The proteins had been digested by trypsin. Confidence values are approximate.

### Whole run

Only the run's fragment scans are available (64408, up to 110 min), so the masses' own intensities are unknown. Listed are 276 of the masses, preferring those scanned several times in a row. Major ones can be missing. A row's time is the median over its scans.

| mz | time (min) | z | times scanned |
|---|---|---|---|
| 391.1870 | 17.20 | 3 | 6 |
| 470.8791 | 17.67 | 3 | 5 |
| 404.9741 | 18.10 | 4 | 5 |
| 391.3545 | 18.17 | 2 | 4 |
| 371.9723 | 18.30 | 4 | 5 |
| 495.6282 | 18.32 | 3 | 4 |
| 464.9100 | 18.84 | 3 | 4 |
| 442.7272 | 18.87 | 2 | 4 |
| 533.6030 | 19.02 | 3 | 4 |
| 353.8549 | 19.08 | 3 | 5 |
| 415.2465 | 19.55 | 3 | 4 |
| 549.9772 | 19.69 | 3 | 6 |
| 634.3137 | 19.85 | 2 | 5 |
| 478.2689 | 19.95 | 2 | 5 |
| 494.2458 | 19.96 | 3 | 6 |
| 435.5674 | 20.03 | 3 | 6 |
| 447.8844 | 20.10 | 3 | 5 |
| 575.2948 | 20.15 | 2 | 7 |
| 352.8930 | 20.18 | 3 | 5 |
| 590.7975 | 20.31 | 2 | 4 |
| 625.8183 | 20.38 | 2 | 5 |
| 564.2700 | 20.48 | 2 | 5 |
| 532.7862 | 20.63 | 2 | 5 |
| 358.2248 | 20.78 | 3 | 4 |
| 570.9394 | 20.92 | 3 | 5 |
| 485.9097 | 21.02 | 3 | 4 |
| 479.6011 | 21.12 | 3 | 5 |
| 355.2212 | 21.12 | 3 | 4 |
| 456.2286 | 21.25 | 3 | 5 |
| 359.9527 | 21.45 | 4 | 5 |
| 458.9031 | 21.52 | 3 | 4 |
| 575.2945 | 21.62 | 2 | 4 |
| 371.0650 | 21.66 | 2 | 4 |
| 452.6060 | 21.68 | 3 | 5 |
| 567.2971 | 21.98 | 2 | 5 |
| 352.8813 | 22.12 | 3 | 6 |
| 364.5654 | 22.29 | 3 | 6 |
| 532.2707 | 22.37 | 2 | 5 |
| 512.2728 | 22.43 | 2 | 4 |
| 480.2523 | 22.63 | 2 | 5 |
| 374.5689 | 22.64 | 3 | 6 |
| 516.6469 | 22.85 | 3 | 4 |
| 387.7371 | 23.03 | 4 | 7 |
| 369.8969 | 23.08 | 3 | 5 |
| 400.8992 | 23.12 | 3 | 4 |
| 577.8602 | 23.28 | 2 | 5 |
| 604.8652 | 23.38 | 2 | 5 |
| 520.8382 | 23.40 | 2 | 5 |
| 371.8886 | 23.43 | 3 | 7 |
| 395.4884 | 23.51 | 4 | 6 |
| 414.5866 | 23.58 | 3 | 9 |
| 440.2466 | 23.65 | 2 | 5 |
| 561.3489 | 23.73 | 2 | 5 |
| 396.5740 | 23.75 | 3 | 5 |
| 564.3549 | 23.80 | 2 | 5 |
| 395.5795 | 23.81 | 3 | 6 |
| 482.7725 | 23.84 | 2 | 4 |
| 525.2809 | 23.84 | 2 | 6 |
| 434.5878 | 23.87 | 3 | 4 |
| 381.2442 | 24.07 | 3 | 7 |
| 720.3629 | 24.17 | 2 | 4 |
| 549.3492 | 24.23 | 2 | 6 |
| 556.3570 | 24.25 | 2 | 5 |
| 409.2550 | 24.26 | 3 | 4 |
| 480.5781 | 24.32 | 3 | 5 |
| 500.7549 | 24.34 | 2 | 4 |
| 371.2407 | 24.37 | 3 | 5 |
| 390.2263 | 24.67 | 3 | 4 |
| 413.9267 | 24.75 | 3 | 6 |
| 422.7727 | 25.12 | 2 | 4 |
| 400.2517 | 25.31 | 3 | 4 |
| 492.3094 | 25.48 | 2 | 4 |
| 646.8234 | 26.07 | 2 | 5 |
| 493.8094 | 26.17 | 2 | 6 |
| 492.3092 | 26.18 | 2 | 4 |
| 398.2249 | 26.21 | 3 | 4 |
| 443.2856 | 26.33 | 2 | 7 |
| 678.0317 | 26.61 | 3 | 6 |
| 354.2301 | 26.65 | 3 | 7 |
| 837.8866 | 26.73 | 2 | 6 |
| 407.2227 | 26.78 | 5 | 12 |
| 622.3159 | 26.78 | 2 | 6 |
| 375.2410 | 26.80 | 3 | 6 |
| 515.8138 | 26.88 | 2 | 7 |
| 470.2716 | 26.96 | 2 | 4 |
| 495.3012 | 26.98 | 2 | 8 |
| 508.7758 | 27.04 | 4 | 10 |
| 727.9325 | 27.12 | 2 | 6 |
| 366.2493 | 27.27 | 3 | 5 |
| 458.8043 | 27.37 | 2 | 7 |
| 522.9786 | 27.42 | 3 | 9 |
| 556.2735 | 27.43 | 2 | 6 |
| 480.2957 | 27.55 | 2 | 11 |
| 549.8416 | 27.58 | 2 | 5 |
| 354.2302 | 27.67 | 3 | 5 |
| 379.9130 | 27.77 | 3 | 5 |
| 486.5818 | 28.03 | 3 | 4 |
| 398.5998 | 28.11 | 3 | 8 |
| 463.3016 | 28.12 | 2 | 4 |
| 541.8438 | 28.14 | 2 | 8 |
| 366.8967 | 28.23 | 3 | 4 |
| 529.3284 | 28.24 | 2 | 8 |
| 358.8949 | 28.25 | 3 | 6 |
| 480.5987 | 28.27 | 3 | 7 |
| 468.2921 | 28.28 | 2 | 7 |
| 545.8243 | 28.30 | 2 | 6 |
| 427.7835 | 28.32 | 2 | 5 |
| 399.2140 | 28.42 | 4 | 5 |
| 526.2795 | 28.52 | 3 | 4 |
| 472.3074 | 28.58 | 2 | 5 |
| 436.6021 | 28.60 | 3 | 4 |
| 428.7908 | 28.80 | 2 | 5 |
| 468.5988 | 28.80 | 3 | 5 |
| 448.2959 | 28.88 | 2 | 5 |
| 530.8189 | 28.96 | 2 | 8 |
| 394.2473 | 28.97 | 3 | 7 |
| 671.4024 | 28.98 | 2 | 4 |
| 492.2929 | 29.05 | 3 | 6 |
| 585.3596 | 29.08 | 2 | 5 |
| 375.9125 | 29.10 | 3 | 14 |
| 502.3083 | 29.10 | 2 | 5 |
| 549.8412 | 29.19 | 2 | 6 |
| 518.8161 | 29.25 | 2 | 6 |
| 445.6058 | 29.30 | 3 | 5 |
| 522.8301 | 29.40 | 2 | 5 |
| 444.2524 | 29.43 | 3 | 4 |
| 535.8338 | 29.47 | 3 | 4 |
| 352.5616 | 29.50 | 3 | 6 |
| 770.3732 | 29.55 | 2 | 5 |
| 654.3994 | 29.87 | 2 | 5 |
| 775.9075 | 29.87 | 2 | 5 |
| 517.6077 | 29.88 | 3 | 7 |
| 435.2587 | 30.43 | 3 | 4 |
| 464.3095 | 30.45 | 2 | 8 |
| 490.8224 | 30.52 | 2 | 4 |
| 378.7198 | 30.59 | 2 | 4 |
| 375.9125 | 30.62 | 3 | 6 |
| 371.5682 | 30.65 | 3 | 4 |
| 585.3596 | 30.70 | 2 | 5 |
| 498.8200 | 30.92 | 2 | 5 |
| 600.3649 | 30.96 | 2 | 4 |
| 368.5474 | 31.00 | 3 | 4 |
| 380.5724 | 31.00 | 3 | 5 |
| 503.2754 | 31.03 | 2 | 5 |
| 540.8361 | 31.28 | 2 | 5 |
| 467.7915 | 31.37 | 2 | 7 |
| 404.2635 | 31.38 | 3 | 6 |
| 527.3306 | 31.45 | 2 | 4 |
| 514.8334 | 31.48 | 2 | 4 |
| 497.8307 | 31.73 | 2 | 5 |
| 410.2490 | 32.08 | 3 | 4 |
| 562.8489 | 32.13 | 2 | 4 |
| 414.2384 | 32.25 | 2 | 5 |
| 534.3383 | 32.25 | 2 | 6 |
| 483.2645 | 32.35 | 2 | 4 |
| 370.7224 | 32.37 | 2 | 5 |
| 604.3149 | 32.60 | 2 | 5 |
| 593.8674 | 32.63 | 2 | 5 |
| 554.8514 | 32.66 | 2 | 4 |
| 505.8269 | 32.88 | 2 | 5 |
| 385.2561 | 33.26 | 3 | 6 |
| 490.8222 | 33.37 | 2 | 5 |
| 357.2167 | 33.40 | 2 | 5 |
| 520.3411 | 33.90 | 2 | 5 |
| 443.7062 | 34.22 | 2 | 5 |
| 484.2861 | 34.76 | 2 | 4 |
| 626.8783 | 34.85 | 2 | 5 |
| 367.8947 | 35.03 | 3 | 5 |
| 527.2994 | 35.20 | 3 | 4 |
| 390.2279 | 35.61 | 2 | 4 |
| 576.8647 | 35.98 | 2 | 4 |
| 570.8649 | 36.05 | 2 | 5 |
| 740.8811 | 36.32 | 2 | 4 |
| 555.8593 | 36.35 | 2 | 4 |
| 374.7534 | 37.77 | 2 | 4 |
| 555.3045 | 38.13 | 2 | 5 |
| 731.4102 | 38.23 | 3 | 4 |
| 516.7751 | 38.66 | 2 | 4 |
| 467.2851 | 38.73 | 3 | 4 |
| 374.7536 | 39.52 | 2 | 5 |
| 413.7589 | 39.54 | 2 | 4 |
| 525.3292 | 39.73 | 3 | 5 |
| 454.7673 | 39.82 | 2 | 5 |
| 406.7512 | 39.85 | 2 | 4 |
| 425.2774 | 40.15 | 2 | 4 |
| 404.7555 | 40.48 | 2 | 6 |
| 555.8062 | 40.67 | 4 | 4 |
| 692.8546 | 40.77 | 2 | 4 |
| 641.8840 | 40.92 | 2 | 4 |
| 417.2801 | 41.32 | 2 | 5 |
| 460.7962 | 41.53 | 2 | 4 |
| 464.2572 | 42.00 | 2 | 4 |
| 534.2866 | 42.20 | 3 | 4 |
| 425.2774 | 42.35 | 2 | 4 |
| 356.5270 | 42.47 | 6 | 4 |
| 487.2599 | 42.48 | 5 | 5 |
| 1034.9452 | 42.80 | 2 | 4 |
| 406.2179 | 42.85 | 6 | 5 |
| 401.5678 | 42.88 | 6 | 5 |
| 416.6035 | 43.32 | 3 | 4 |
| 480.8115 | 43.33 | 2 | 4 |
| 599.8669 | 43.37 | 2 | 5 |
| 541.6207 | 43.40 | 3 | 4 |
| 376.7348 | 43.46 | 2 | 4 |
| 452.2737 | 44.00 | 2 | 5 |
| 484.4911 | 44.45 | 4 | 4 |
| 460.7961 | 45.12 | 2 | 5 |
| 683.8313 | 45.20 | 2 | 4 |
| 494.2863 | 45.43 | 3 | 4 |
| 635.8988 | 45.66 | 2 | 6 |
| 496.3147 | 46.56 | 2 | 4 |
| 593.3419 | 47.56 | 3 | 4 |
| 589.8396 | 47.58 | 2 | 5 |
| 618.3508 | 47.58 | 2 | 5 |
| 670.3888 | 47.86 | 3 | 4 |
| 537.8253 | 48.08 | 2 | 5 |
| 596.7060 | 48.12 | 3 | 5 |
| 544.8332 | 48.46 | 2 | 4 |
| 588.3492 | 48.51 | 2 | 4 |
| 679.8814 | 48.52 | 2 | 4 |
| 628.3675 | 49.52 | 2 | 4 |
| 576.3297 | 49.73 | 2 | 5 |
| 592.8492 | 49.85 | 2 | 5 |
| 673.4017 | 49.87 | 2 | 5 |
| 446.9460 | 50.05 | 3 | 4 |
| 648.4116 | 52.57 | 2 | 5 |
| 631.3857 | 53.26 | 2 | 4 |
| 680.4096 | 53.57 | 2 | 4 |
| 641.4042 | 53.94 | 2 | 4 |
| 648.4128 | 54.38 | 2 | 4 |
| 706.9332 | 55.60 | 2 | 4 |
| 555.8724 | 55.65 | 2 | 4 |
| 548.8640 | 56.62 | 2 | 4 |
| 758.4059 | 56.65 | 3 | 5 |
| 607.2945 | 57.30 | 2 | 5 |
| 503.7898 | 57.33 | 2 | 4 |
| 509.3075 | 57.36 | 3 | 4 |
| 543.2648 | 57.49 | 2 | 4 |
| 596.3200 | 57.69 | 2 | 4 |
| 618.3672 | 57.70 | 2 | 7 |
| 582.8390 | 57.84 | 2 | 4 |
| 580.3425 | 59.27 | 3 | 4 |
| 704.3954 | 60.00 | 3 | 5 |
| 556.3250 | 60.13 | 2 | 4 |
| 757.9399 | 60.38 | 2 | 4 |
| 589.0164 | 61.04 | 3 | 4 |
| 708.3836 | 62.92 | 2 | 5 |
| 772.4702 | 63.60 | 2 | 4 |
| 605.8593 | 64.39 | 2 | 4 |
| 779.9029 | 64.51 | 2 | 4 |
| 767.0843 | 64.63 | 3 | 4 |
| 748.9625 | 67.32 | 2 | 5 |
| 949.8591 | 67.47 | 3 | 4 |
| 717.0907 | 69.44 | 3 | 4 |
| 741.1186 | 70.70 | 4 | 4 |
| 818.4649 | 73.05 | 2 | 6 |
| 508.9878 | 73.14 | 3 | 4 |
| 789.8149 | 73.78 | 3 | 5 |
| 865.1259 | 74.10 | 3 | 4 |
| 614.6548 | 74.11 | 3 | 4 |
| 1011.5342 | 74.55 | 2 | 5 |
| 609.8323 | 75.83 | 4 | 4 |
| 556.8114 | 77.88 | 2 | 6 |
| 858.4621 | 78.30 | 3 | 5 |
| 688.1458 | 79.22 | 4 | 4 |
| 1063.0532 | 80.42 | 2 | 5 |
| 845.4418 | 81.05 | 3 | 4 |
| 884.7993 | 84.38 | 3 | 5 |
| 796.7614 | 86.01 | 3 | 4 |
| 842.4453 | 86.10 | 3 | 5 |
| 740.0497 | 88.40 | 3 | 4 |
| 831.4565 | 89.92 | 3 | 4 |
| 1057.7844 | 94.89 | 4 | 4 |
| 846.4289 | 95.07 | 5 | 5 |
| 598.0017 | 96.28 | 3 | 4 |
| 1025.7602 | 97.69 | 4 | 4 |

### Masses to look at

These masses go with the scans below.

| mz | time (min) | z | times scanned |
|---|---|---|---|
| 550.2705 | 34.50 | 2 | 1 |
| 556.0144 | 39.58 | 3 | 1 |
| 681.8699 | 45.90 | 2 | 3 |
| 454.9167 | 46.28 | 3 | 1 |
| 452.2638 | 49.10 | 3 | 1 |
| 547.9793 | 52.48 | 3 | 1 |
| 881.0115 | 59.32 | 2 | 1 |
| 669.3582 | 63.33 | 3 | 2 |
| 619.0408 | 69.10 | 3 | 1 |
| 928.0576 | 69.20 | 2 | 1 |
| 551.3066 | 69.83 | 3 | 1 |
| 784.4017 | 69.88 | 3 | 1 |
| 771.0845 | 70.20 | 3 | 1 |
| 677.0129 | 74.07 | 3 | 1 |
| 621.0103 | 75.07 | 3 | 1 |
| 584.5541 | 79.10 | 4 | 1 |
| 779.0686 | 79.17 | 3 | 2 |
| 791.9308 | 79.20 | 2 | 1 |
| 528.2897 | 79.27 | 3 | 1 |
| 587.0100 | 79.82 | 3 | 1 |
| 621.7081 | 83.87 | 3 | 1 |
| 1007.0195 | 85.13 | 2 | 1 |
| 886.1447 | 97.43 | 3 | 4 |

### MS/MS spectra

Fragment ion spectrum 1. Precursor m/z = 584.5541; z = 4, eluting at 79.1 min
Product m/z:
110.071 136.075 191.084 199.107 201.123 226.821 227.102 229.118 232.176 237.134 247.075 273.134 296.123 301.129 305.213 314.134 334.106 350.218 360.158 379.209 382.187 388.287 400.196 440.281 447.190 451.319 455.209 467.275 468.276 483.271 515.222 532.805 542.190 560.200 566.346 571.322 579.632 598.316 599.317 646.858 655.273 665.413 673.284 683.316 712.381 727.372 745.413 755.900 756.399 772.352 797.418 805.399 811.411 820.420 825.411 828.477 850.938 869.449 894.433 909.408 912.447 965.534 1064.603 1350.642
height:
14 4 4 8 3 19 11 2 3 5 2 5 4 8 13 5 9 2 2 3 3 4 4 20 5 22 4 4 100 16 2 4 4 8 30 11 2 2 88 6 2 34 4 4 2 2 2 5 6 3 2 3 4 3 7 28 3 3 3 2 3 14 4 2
Suggested sequence: [TMTpro]-YMPESMDIVHYVDK[TMTpro] [99%]
Peak assignments: imm H 110.071, imm Y 136.075, int PE-28 199.107, int DI-28 201.123, int PE 227.102, int DI 229.118, int VH 237.134, int MD 247.075, int HY-28 273.134, int PES-18 296.123, int HY 301.129, intact tag 305.213, int PES 314.134, int SMD 334.106, int IVH 350.218, int MDI 360.158, int VHY 400.196, a1 440.281, int SMDI 447.190, y1 451.319, b1 468.276, y5^2 483.271, int HYVD 515.222, y6^2 532.805, int PESMD 560.200, y2 566.346, a2 571.322, y12^3 579.632, b2 599.317, y8^2 646.858, y3 665.413, int PESMDI 673.284, y9^2 712.381, y10^2 755.900, y10^2 iso1 756.399, a4 797.418, y11-18^2 811.411, y11^2 820.420, b4 825.411, y4 828.477, b5-18 894.433, b5 912.447, y5 965.534, y6 1064.603

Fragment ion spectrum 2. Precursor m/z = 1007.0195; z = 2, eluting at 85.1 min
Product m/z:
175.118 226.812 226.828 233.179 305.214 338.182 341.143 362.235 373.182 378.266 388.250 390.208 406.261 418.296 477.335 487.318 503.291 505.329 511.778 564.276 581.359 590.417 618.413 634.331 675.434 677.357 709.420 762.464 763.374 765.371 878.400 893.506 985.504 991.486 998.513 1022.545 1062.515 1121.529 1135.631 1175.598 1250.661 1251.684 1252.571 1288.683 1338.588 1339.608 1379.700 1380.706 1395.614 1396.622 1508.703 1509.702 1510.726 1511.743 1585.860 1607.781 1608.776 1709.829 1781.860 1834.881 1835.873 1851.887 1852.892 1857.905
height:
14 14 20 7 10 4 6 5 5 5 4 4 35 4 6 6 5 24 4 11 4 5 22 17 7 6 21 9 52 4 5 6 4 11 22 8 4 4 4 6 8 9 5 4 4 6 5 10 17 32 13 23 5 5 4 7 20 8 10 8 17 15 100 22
Suggested sequence: [TMTpro]-TVLGSMELDEMLSQR [99%]
Peak assignments: y1 175.118, intact tag 305.214, y3-17 373.182, a1 378.266, y3 390.208, b1 406.261, a2 477.335, b2-18 487.318, y4 503.291, b2 505.329, a3 590.417, b3 618.413, y5 634.331, b4 675.434, b5 762.464, y6 763.374, y7 878.400, b6 893.506, y8 991.486, b7 1022.545, b8 1135.631, b9 1250.661, y11 1338.588, b10 1379.700, y12 1395.614, y13 1508.703, y13 iso1 1509.702, y14 1607.781

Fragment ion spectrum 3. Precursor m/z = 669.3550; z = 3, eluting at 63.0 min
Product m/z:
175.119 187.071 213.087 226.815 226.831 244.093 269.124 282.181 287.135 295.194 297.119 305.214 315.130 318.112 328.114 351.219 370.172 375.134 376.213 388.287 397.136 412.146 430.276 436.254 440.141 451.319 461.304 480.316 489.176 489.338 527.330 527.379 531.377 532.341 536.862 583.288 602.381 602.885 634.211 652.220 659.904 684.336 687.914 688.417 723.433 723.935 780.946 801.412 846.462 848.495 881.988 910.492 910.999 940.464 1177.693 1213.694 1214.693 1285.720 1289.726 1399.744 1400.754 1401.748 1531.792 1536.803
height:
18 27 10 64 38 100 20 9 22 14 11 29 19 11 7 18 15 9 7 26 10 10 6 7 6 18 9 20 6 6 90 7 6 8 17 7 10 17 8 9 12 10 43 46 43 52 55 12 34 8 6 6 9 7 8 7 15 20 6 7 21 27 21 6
Suggested sequence: ADGAMDAGNMLK[TMTpro]PALAR [99%]
Peak assignments: y1 175.119, b2 187.071, b3 244.093, int PAL 282.181, a4 287.135, b4-18 297.119, intact tag 305.214, b4 315.130, int AMD 318.112, int DGAM 375.134, y4 430.276, y6^2 480.316, y5 527.330, y7^2 536.862, y8^2 602.381, y10^2 687.914, y10^2 iso1 688.417, y11^2 723.433, y11^2 iso1 723.935, y12^2 780.946, y13^2 846.462, y14^2 881.988, y15^2 910.492, y15^2 iso1 910.999

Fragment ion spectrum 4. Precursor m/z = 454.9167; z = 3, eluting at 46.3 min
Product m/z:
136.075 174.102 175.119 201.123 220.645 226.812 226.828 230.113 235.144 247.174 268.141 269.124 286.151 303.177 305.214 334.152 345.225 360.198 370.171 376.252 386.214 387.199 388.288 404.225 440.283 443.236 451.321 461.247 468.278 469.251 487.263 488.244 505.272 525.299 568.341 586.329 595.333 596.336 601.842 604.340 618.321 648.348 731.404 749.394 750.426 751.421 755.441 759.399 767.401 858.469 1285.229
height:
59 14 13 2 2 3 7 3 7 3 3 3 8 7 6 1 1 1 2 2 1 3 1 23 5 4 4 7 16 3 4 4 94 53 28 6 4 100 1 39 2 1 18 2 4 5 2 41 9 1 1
Suggested sequence: [TMTpro]-YGAYVTTQR [99%]
Peak assignments: imm Y 136.075, y1 175.119, int VT 201.123, int TQ 230.113, y2-17 286.151, y2 303.177, intact tag 305.214, y3-18 386.214, y3-17 387.199, y3 404.225, a1 440.283, b1 468.278, y4-18 487.263, y4-17 488.244, y4 505.272, b2 525.299, a3 568.341, y5-18 586.329, b3 596.336, y5 604.340, a4 731.404, y6-18 749.394, b4 759.399, y6 767.401, b5 858.469

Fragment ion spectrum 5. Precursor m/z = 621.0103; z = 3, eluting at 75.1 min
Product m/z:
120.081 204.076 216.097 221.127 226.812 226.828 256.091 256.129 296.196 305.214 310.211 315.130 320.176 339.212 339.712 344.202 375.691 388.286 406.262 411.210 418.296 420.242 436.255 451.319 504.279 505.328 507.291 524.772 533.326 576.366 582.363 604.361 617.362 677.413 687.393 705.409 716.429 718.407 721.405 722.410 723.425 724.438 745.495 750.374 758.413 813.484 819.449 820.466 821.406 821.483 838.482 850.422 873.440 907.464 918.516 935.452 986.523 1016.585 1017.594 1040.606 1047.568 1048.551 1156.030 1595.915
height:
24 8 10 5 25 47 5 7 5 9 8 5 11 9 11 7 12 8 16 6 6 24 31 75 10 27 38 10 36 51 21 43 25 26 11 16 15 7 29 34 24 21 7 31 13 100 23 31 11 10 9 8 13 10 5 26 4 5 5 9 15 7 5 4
Suggested sequence: [TMTpro]-MANQ[Deamidated]ANIPVITLDR [50%]; or [TMTpro]-MAN[Deamidated]QANIPVITLDR [45%]
Peak assignments, taking the likeliest candidate: intact tag 305.214, int IPV 310.211, int ANQ[Deamidated] 315.130, b1 436.255, y4 504.279, b2 507.291, y5 617.362, y6 716.429, b4 750.374, y7 813.484, b5 821.406, a6 907.464, b6 935.452, y9 1040.606, b7 1048.551

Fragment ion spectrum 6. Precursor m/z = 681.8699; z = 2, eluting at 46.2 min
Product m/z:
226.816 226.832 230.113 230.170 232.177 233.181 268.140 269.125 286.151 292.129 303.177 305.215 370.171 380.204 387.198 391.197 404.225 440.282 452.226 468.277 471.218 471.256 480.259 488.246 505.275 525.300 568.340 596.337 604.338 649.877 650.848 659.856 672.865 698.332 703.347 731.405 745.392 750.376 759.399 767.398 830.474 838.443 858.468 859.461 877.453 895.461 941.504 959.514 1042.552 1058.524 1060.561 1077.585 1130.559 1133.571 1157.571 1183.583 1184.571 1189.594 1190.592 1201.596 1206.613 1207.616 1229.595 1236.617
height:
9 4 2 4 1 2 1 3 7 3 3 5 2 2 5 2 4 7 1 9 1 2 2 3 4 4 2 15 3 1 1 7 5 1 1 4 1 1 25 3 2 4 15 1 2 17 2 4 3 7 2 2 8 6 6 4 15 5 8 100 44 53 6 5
The same neutral mass as scan 4, in a different charge state and at about the same time. The peaks in common include that scan's b3, b4, b5, y2, y3, y4, y5 and y6.
Suggested sequence: [TMTpro]-YGAYVTTQR [99%]
Peak assignments: y2-17 286.151, int GAY 292.129, y2 303.177, intact tag 305.215, y3-17 387.198, int GAYV 391.197, y3 404.225, a1 440.282, b1 468.277, y4-17 488.246, y4 505.275, b2 525.300, a3 568.340, b3 596.337, y5 604.338, precursor-18^2 672.865, a4 731.405, y6-17 750.376, b4 759.399, y6 767.398, a5 830.474, y7 838.443, b5 858.468, y8-18 877.453, y8 895.461, b6-18 941.504, b6 959.514, b7-18 1042.552, b7 1060.561

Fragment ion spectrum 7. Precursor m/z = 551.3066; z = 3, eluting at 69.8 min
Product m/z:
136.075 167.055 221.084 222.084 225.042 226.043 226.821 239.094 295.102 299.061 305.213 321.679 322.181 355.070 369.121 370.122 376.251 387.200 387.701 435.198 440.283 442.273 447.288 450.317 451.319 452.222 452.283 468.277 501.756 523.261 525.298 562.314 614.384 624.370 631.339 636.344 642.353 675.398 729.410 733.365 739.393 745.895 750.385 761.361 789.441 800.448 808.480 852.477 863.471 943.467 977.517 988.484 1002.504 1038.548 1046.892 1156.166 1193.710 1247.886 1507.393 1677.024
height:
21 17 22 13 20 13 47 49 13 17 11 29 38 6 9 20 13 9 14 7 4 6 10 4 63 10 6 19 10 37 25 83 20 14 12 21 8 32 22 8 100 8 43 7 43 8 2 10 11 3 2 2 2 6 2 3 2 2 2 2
Suggested sequence: [TMTpro]-AADLNINLANYR [99%]
Peak assignments: imm Y 136.075, intact tag 305.213, b1 376.251, y3-17 435.198, b2 447.288, y3 452.222, y4 523.261, b3 562.314, y5 636.344, b4 675.398, y6-17 733.365, y6 750.385, b5 789.441, y7 863.471, y8 977.517

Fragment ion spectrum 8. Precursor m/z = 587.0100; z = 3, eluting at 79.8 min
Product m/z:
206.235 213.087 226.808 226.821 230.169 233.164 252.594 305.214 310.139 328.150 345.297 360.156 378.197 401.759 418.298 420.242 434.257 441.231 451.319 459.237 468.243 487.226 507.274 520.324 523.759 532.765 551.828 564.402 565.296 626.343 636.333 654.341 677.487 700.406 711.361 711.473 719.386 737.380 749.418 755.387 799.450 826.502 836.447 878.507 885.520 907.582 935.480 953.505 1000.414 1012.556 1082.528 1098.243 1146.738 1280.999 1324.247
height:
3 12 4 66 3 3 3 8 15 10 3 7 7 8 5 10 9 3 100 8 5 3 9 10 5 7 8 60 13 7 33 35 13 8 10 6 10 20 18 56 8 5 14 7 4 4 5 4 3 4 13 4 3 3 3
Suggested sequence: [TMTpro]-DSFTPTELLK[TMTpro] [99%]
Peak assignments: intact tag 305.214, int PTE-18 310.139, int PTE 328.150, b1 420.242, int PTEL 441.231, y1 451.319, b2 507.274, y2 564.402, a3 626.343, b3-18 636.333, b3 654.341, y3 677.487, b4-18 737.380, b4 755.387, y5 907.582, b6-18 935.480, b7 1082.528

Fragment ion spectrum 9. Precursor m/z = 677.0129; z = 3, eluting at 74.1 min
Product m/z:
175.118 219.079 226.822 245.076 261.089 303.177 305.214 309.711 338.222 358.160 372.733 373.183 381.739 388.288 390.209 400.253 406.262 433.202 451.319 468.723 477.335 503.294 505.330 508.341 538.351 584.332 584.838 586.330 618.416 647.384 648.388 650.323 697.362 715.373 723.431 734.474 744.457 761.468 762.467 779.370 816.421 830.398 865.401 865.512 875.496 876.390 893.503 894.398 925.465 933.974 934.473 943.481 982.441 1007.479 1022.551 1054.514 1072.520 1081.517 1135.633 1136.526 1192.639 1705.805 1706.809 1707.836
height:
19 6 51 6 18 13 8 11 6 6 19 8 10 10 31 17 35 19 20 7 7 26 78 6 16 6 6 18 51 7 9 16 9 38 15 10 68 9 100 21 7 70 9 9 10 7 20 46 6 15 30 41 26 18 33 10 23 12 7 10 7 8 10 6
Against scan 2, this peptide measures about 15.99 Da heavier. Shared peaks include that scan's b3, b5, b6, b7, b8, y1, y3 and y4. Moved by the same mass: that scan's y5 to 650.323, y6 to 779.370, y7 to 894.398, y8 to 1007.479.
Suggested sequence: [TMTpro]-TVLGSMELDEM[Oxidation]LSQR [99%]
Peak assignments: y1 175.118, int SM 219.079, int DE 245.076, int ME 261.089, y2 303.177, intact tag 305.214, int ELD 358.160, y3-17 373.183, y3 390.209, b1 406.262, a2 477.335, y4 503.294, b2 505.330, y5-64 586.330, b3 618.416, y5 650.323, y6-64 715.373, a5 734.474, b5-18 744.457, b5 762.467, y6 779.370, y7-64 830.398, a6 865.512, b6-18 875.496, y7-18 876.390, b6 893.503, y7 894.398, y8-64 943.481, y8 1007.479, b7 1022.551, y9-64 1072.520, b8 1135.633, y9 1136.526

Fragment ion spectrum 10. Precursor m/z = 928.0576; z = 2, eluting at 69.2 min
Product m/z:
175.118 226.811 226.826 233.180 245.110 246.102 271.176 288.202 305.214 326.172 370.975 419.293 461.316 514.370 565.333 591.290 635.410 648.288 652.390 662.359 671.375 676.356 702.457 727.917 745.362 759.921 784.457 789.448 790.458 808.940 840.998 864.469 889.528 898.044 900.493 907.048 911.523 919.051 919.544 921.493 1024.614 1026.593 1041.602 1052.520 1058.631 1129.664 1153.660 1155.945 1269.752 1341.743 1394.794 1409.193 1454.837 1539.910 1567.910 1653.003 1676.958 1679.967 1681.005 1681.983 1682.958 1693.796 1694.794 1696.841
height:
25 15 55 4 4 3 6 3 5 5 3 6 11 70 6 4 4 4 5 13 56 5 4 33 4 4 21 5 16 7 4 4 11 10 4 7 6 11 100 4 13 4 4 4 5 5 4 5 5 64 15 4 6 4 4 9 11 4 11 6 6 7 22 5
Suggested sequence: [TMTpro]-RLQELNAPDIIIR [99%]
Peak assignments: y1 175.118, y2-17 271.176, y2 288.202, intact tag 305.214, int PDI 326.172, b1 461.316, y4 514.370, b7^2 565.333, b9^2 671.375, b3 702.457, b10^2 727.917, b11^2 784.457, b12^2 840.998, y8 911.523, precursor-18^2 919.051, precursor-17^2 919.544, y9 1024.614, b6-17 1041.602, b6 1058.631, b7 1129.664, y10 1153.660, b9 1341.743, y12 1394.794, b10 1454.837, a11 1539.910, b11 1567.910, a12 1653.003, b12 1681.005

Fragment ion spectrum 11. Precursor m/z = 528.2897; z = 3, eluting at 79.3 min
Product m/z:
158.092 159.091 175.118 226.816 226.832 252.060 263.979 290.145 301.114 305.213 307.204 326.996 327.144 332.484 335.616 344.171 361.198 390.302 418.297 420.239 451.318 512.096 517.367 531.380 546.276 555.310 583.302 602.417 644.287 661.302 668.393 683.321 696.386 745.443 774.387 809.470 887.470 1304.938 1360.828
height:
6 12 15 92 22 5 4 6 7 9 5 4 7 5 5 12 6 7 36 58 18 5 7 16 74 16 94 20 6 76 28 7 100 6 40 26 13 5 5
Suggested sequence: [TMTpro]-DYLLIDGQWR [99%]
Peak assignments: y1-17 158.092, imm W 159.091, y1 175.118, int DGQ 301.114, intact tag 305.213, y2-17 344.171, y2 361.198, b1 420.239, y4 546.276, a2 555.310, b2 583.302, y5 661.302, a3 668.393, b3 696.386, y6 774.387, b4 809.470, y7 887.470

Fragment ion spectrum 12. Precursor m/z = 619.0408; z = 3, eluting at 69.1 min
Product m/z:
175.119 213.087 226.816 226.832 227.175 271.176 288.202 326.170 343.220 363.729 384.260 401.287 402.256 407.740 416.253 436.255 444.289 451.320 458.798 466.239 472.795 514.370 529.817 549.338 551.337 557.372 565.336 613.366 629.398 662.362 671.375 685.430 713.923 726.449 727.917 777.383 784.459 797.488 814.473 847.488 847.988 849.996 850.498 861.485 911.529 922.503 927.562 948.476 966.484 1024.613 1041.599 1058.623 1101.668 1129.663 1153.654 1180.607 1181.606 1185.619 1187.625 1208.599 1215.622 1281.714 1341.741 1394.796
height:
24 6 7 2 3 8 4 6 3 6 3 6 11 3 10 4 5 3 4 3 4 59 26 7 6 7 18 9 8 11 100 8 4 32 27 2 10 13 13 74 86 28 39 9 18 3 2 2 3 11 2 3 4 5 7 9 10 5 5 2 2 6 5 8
Same neutral mass as scan 10, in a different charge state and at about the same time. Recurring here: that scan's b11^2, y1, y2, y4, y8, y9, y10 and y12.
Suggested sequence: [TMTpro]-RLQELNAPDIIIR [99%]
Peak assignments: y1 175.119, int PD 213.087, int II 227.175, y2-17 271.176, y2 288.202, int PDI 326.170, b3-17^2 343.220, y6^2 363.729, y3-17 384.260, y3 401.287, b4-17^2 407.740, b4^2 416.253, b5^2 472.795, y4 514.370, b6^2 529.817, b2-17 557.372, b7^2 565.336, precursor-17^3 613.366, y5 629.398, b9^2 671.375, b3-17 685.430, y6 726.449, b10^2 727.917, b11^2 784.459, y7 797.488, b4-17 814.473, y8 911.529, b5-17 927.562, y9 1024.613, b6-17 1041.599, b6 1058.623, a7 1101.668, b7 1129.663, y10 1153.654, y11 1281.714, b9 1341.741, y12 1394.796

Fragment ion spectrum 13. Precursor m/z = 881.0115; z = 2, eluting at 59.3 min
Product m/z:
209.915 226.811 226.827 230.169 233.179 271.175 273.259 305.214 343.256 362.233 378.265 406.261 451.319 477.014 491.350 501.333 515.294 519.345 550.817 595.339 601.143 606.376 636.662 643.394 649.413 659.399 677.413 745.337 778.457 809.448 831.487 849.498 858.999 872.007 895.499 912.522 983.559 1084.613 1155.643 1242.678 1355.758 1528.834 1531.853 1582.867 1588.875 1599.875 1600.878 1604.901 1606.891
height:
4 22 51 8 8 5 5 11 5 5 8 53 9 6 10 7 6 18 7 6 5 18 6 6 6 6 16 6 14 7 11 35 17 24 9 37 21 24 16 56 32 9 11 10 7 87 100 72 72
Suggested sequence: [TMTpro]-TISATAPTAAGQVLR [99%]
Peak assignments: y2-17 271.175, intact tag 305.214, a1 378.265, b1 406.261, a2 491.350, b2-18 501.333, b2 519.345, b3 606.376, b4-18 659.399, b4 677.413, b5 778.457, b6-18 831.487, b6 849.498, precursor-18^2 872.007, y9-17 895.499, y9 912.522, y10 983.559, y11 1084.613, y12 1155.643, y13 1242.678, y14 1355.758

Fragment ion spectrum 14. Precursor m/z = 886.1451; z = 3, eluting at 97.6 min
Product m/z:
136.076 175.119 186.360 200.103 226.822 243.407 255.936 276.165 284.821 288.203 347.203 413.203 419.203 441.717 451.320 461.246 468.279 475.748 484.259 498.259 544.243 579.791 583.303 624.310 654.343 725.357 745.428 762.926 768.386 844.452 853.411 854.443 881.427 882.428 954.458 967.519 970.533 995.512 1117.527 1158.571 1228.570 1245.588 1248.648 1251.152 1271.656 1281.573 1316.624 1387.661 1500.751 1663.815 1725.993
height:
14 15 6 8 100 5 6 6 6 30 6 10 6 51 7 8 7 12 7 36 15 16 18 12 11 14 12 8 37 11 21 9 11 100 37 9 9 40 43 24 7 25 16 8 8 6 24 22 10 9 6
Suggested sequence: unknown
Several fragments fit a peptide of similar m/z: [TMTpro]-YDANNIYLAAQYTQTYNATR (3+), giving y1 175.119, y2 276.165, y3 347.203, y4 461.246, b2 583.303, y5 624.310, b3 654.343, y6 725.357, b4 768.386, y7 853.411, b5 882.428, y8 954.458, b6 995.512, y9 1117.527, b7 1158.571, y10 1245.588, b8 1271.656, y11 1316.624, y12 1387.661, y13 1500.751, y14 1663.815

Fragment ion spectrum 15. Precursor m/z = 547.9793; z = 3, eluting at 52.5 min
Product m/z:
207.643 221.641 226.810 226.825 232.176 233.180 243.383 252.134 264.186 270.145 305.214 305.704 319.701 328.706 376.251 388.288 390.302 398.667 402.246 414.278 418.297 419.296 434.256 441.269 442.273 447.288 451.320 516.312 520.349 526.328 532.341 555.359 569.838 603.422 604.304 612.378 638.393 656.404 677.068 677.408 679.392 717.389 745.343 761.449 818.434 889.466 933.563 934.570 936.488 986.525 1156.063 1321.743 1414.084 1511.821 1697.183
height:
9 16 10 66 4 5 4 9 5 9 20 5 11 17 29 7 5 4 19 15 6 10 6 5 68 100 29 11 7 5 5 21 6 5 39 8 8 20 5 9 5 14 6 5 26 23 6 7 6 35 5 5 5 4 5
Suggested sequence: [TMTpro]-HLTPATISDINR [99%]
Peak assignments: b1^2 221.641, int TPA-18 252.134, int TPA 270.145, intact tag 305.214, b3-18^2 319.701, b3^2 328.706, y3 402.246, a1 414.278, b1 442.273, b2 555.359, y5 604.304, b3-18 638.393, b3 656.404, y6 717.389, y7 818.434, y8 889.466, y9 986.525

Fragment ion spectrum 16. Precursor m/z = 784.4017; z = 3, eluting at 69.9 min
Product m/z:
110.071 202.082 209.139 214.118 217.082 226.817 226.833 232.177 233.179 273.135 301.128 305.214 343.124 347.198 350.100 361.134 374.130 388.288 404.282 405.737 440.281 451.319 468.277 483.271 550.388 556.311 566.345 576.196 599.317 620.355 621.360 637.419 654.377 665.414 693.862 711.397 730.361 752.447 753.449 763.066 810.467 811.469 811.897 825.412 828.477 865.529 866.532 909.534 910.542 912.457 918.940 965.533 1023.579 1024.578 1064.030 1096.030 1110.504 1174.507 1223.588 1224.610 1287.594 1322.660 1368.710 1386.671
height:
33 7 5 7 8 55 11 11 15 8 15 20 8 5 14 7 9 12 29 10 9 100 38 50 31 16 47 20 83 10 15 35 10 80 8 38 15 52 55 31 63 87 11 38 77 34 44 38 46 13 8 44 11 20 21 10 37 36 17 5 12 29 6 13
Compared with scan 1, the neutral mass is about 16.00 Da heavier. The peaks in common include that scan's b2, b4, y1, y2, y3, y4, y5 and y5^2.
Suggested sequence: [TMTpro]-YMPESM[Oxidation]DIVHYVDK[TMTpro] [99%]
Peak assignments: imm H 110.071, int ES 217.082, int HY-28 273.135, int HY 301.128, intact tag 305.214, int SM[Oxidation]D 350.100, y4-18^2 405.737, a1 440.281, y1 451.319, b1 468.277, y5^2 483.271, y2 566.345, int PESM[Oxidation]D 576.196, b2 599.317, y3 665.414, precursor-64^3 763.066, y4-18 810.467, b4 825.412, y4 828.477, y5 965.533, b7-64 1110.504, b7 1174.507, b8-64 1223.588, b8 1287.594, b9-64 1322.660

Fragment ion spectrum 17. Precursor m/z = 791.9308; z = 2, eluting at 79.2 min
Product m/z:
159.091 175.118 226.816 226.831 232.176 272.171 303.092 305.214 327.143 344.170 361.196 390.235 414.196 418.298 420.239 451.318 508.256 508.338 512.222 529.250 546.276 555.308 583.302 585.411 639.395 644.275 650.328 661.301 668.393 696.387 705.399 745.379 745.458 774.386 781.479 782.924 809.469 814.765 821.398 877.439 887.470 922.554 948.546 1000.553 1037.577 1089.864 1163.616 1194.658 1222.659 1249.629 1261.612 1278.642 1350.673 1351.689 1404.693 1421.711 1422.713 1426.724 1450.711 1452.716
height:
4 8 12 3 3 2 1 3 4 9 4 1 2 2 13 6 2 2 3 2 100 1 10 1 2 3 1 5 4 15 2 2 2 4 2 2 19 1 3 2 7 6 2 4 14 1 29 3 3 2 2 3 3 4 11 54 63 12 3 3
Same neutral mass as scan 11, in a different charge state and at about the same time. Shared peaks include that scan's b3, b4, y1, y2, y4, y5, y6 and y7.
Suggested sequence: [TMTpro]-DYLLIDGQWR [99%]
Peak assignments: imm W 159.091, y1 175.118, intact tag 305.214, y2-17 344.170, y2 361.196, int YLL 390.235, int IDGQ 414.196, b1 420.239, y4-17 529.250, y4 546.276, a2 555.308, b2 583.302, y5-17 644.275, y5 661.301, a3 668.393, b3 696.387, y6 774.386, a4 781.479, precursor-18^2 782.924, b4 809.469, y7 887.470, b5 922.554, y8 1000.553, b6 1037.577, y9 1163.616, a8 1194.658, b8 1222.659

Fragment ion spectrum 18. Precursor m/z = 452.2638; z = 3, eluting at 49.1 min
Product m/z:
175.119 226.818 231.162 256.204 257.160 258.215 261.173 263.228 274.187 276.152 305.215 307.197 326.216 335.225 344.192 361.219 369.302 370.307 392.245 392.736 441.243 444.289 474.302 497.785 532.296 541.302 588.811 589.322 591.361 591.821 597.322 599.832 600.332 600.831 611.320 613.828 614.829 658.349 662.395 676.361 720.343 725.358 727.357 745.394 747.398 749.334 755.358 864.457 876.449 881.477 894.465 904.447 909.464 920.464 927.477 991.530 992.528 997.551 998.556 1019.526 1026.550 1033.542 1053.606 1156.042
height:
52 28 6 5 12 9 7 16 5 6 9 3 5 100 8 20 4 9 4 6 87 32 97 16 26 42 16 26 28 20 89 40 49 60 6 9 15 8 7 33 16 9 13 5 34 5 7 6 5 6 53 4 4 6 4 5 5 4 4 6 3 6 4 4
Suggested sequence: [TMTpro]-RFASDLSVR [99%]
Peak assignments: y1 175.119, b1^2 231.162, y2-17 257.160, y2 274.187, intact tag 305.215, y3-17 344.192, y3 361.219, b5^2 441.243, y4 474.302, b6^2 497.785, b7-18^2 532.296, b7^2 541.302, b2-17 591.361, y6-18 658.349, b3-17 662.395, y6 676.361, y7 747.398, b5-17 864.457, y8-18 876.449, b5 881.477, y8 894.465

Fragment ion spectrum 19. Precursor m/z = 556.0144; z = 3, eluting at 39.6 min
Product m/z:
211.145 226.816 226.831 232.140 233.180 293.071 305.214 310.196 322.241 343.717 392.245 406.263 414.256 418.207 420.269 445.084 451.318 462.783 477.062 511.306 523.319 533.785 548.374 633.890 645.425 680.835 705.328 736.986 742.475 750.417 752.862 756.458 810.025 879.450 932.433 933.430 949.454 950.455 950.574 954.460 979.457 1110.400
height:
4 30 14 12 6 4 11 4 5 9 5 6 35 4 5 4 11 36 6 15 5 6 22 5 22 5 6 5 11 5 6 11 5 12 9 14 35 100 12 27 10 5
Suggested sequence: [TMTpro]-RATPPPPPPK[TMTpro] [99%]
Peak assignments: intact tag 305.214, b5^2 414.256, y5^2 420.269, y1 451.318, b6^2 462.783, b7^2 511.306, y2 548.374, y3 645.425, y4 742.475

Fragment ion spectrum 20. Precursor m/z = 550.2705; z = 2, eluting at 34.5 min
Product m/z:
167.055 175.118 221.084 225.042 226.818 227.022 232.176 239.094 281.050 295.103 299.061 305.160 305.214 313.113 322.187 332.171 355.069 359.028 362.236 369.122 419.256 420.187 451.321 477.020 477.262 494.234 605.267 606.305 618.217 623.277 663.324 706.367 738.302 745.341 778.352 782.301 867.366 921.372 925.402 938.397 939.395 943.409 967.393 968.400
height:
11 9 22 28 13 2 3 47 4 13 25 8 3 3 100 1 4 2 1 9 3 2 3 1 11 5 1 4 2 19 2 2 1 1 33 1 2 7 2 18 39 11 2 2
Suggested sequence: [TMTpro]-GDEGDFR [99%]
Peak assignments: y1 175.118, y2-17 305.160, intact tag 305.214, y2 322.187, b1 362.236, y3-17 420.187, b2 477.262, y4 494.234, y5-18 605.267, b3 606.305, y5 623.277, b4 663.324, y6 738.302, b5 778.352

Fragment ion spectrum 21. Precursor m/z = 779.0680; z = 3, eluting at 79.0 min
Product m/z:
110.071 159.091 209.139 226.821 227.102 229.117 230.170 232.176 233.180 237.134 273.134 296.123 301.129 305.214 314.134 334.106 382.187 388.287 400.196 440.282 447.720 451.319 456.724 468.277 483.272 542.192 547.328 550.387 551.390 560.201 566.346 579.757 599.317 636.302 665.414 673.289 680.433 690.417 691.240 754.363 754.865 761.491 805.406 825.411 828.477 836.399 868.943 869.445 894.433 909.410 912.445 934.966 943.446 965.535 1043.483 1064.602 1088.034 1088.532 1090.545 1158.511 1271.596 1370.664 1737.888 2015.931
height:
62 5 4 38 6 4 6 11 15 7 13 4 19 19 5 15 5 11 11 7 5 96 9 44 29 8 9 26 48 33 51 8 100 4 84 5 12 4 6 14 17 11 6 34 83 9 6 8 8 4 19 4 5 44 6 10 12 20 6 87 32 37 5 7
Same neutral mass as scan 1, at another charge and at about the same time. Recurring here: that scan's b5, y1, y2, y3, y4, y5, y5^2 and y6.
Suggested sequence: [TMTpro]-YMPESMDIVHYVDK[TMTpro] [99%]
Peak assignments: imm H 110.071, int VH-28 209.139, int PE 227.102, int DI 229.117, int VH 237.134, int HY-28 273.134, int PES-18 296.123, int HY 301.129, intact tag 305.214, int PES 314.134, int SMD 334.106, int VHY 400.196, a1 440.282, y1 451.319, b1 468.277, y5^2 483.272, int PESMD 560.201, y2 566.346, b2 599.317, y3 665.414, int PESMDI 673.289, b10^2 754.363, b10^2 iso1 754.865, b4 825.411, y4 828.477, y12^2 868.943, y12^2 iso1 869.445, b5-18 894.433, b5 912.445, y5 965.535, b6 1043.483, y6 1064.602, b7 1158.511, b8 1271.596, b9 1370.664

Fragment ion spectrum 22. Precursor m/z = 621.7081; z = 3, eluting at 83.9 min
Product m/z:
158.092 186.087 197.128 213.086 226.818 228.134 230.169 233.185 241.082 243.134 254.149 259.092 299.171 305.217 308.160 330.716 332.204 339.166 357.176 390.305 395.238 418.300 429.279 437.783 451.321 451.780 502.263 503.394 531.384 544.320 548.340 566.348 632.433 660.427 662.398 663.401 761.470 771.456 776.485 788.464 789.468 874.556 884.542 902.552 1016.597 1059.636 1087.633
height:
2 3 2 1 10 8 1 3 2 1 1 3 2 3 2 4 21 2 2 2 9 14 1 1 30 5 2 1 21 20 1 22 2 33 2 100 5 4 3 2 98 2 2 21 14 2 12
Suggested sequence: [TMTpro]-LLEEINAIPDK[TMTpro] [99%]
Peak assignments: int NA-28 158.092, int NA 186.087, int PD 213.086, int IN 228.134, int EE-18 241.082, int LE 243.134, int EE 259.092, int INA 299.171, intact tag 305.217, y3^2 332.204, int EIN-18 339.166, int EIN 357.176, a1 390.305, b1 418.300, y1 451.321, a2 503.394, b2 531.384, y2-18 548.340, y2 566.348, a3 632.433, b3 660.427, y3 663.401, a4 761.470, b4-18 771.456, y4 776.485, b4 789.468, a5 874.556, b5-18 884.542, b5 902.552, b6 1016.597, a7 1059.636, b7 1087.633

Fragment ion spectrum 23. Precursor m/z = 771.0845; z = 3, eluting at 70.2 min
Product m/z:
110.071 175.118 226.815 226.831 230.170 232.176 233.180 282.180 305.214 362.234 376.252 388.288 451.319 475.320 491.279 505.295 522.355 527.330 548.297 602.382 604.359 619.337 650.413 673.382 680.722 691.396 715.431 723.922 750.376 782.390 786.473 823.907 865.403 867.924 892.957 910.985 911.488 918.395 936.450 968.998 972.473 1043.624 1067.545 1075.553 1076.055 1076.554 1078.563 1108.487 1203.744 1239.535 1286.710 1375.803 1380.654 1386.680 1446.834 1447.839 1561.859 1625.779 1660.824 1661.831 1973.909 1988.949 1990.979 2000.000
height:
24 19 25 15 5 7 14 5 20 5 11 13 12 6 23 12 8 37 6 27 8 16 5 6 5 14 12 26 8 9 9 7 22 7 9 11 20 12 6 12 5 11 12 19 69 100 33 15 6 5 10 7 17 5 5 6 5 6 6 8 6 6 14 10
Against scan 3, the neutral mass is about 305.19 Da heavier. Shared peaks include that scan's y1, y5 and y8^2.
Suggested sequence: [TMTpro]-ADGAMDAGN[Deamidated]MLK[TMTpro]PALAR [98%]
Peak assignments: y1 175.118, int PAL 282.180, intact tag 305.214, b1 376.252, b2 491.279, y5 527.330, b3 548.297, y8^2 602.382, b4 619.337, y11^2 723.922, b5 750.376, b6 865.403, b12^2 892.957, y15^2 910.985, y15^2 iso1 911.488, b7 936.450, b9 1108.487, y8 1203.744, b10 1239.535, y10 1375.803, y11 1446.834, y11 iso1 1447.839, y12 1561.859

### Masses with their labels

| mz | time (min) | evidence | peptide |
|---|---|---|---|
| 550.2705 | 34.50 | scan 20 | [TMTpro]-GDEGDFR |
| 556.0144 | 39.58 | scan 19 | [TMTpro]-RATPPPPPPK[TMTpro] |
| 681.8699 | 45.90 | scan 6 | [TMTpro]-YGAYVTTQR |
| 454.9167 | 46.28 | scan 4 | [TMTpro]-YGAYVTTQR |
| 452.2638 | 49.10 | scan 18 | [TMTpro]-RFASDLSVR |
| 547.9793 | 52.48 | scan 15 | [TMTpro]-HLTPATISDINR |
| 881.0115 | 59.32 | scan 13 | [TMTpro]-TISATAPTAAGQVLR |
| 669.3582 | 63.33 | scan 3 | ADGAMDAGNMLK[TMTpro]PALAR |
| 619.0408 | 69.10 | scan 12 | [TMTpro]-RLQELNAPDIIIR |
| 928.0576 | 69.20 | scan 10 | [TMTpro]-RLQELNAPDIIIR |
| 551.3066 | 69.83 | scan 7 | [TMTpro]-AADLNINLANYR |
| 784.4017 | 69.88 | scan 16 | [TMTpro]-YMPESM[Oxidation]DIVHYVDK[TMTpro] |
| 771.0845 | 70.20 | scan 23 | [TMTpro]-ADGAMDAGN[Deamidated]MLK[TMTpro]PALAR |
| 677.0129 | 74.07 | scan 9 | [TMTpro]-TVLGSMELDEM[Oxidation]LSQR |
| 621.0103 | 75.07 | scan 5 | [TMTpro]-MANQ[Deamidated]ANIPVITLDR (site uncertain) |
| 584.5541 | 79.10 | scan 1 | [TMTpro]-YMPESMDIVHYVDK[TMTpro] |
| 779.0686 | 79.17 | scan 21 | [TMTpro]-YMPESMDIVHYVDK[TMTpro] |
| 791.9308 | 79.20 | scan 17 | [TMTpro]-DYLLIDGQWR |
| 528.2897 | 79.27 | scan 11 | [TMTpro]-DYLLIDGQWR |
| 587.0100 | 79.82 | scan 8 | [TMTpro]-DSFTPTELLK[TMTpro] |
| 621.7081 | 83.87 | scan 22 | [TMTpro]-LLEEINAIPDK[TMTpro] |
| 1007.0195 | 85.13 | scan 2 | [TMTpro]-TVLGSMELDEMLSQR |
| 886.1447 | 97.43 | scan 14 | not assigned |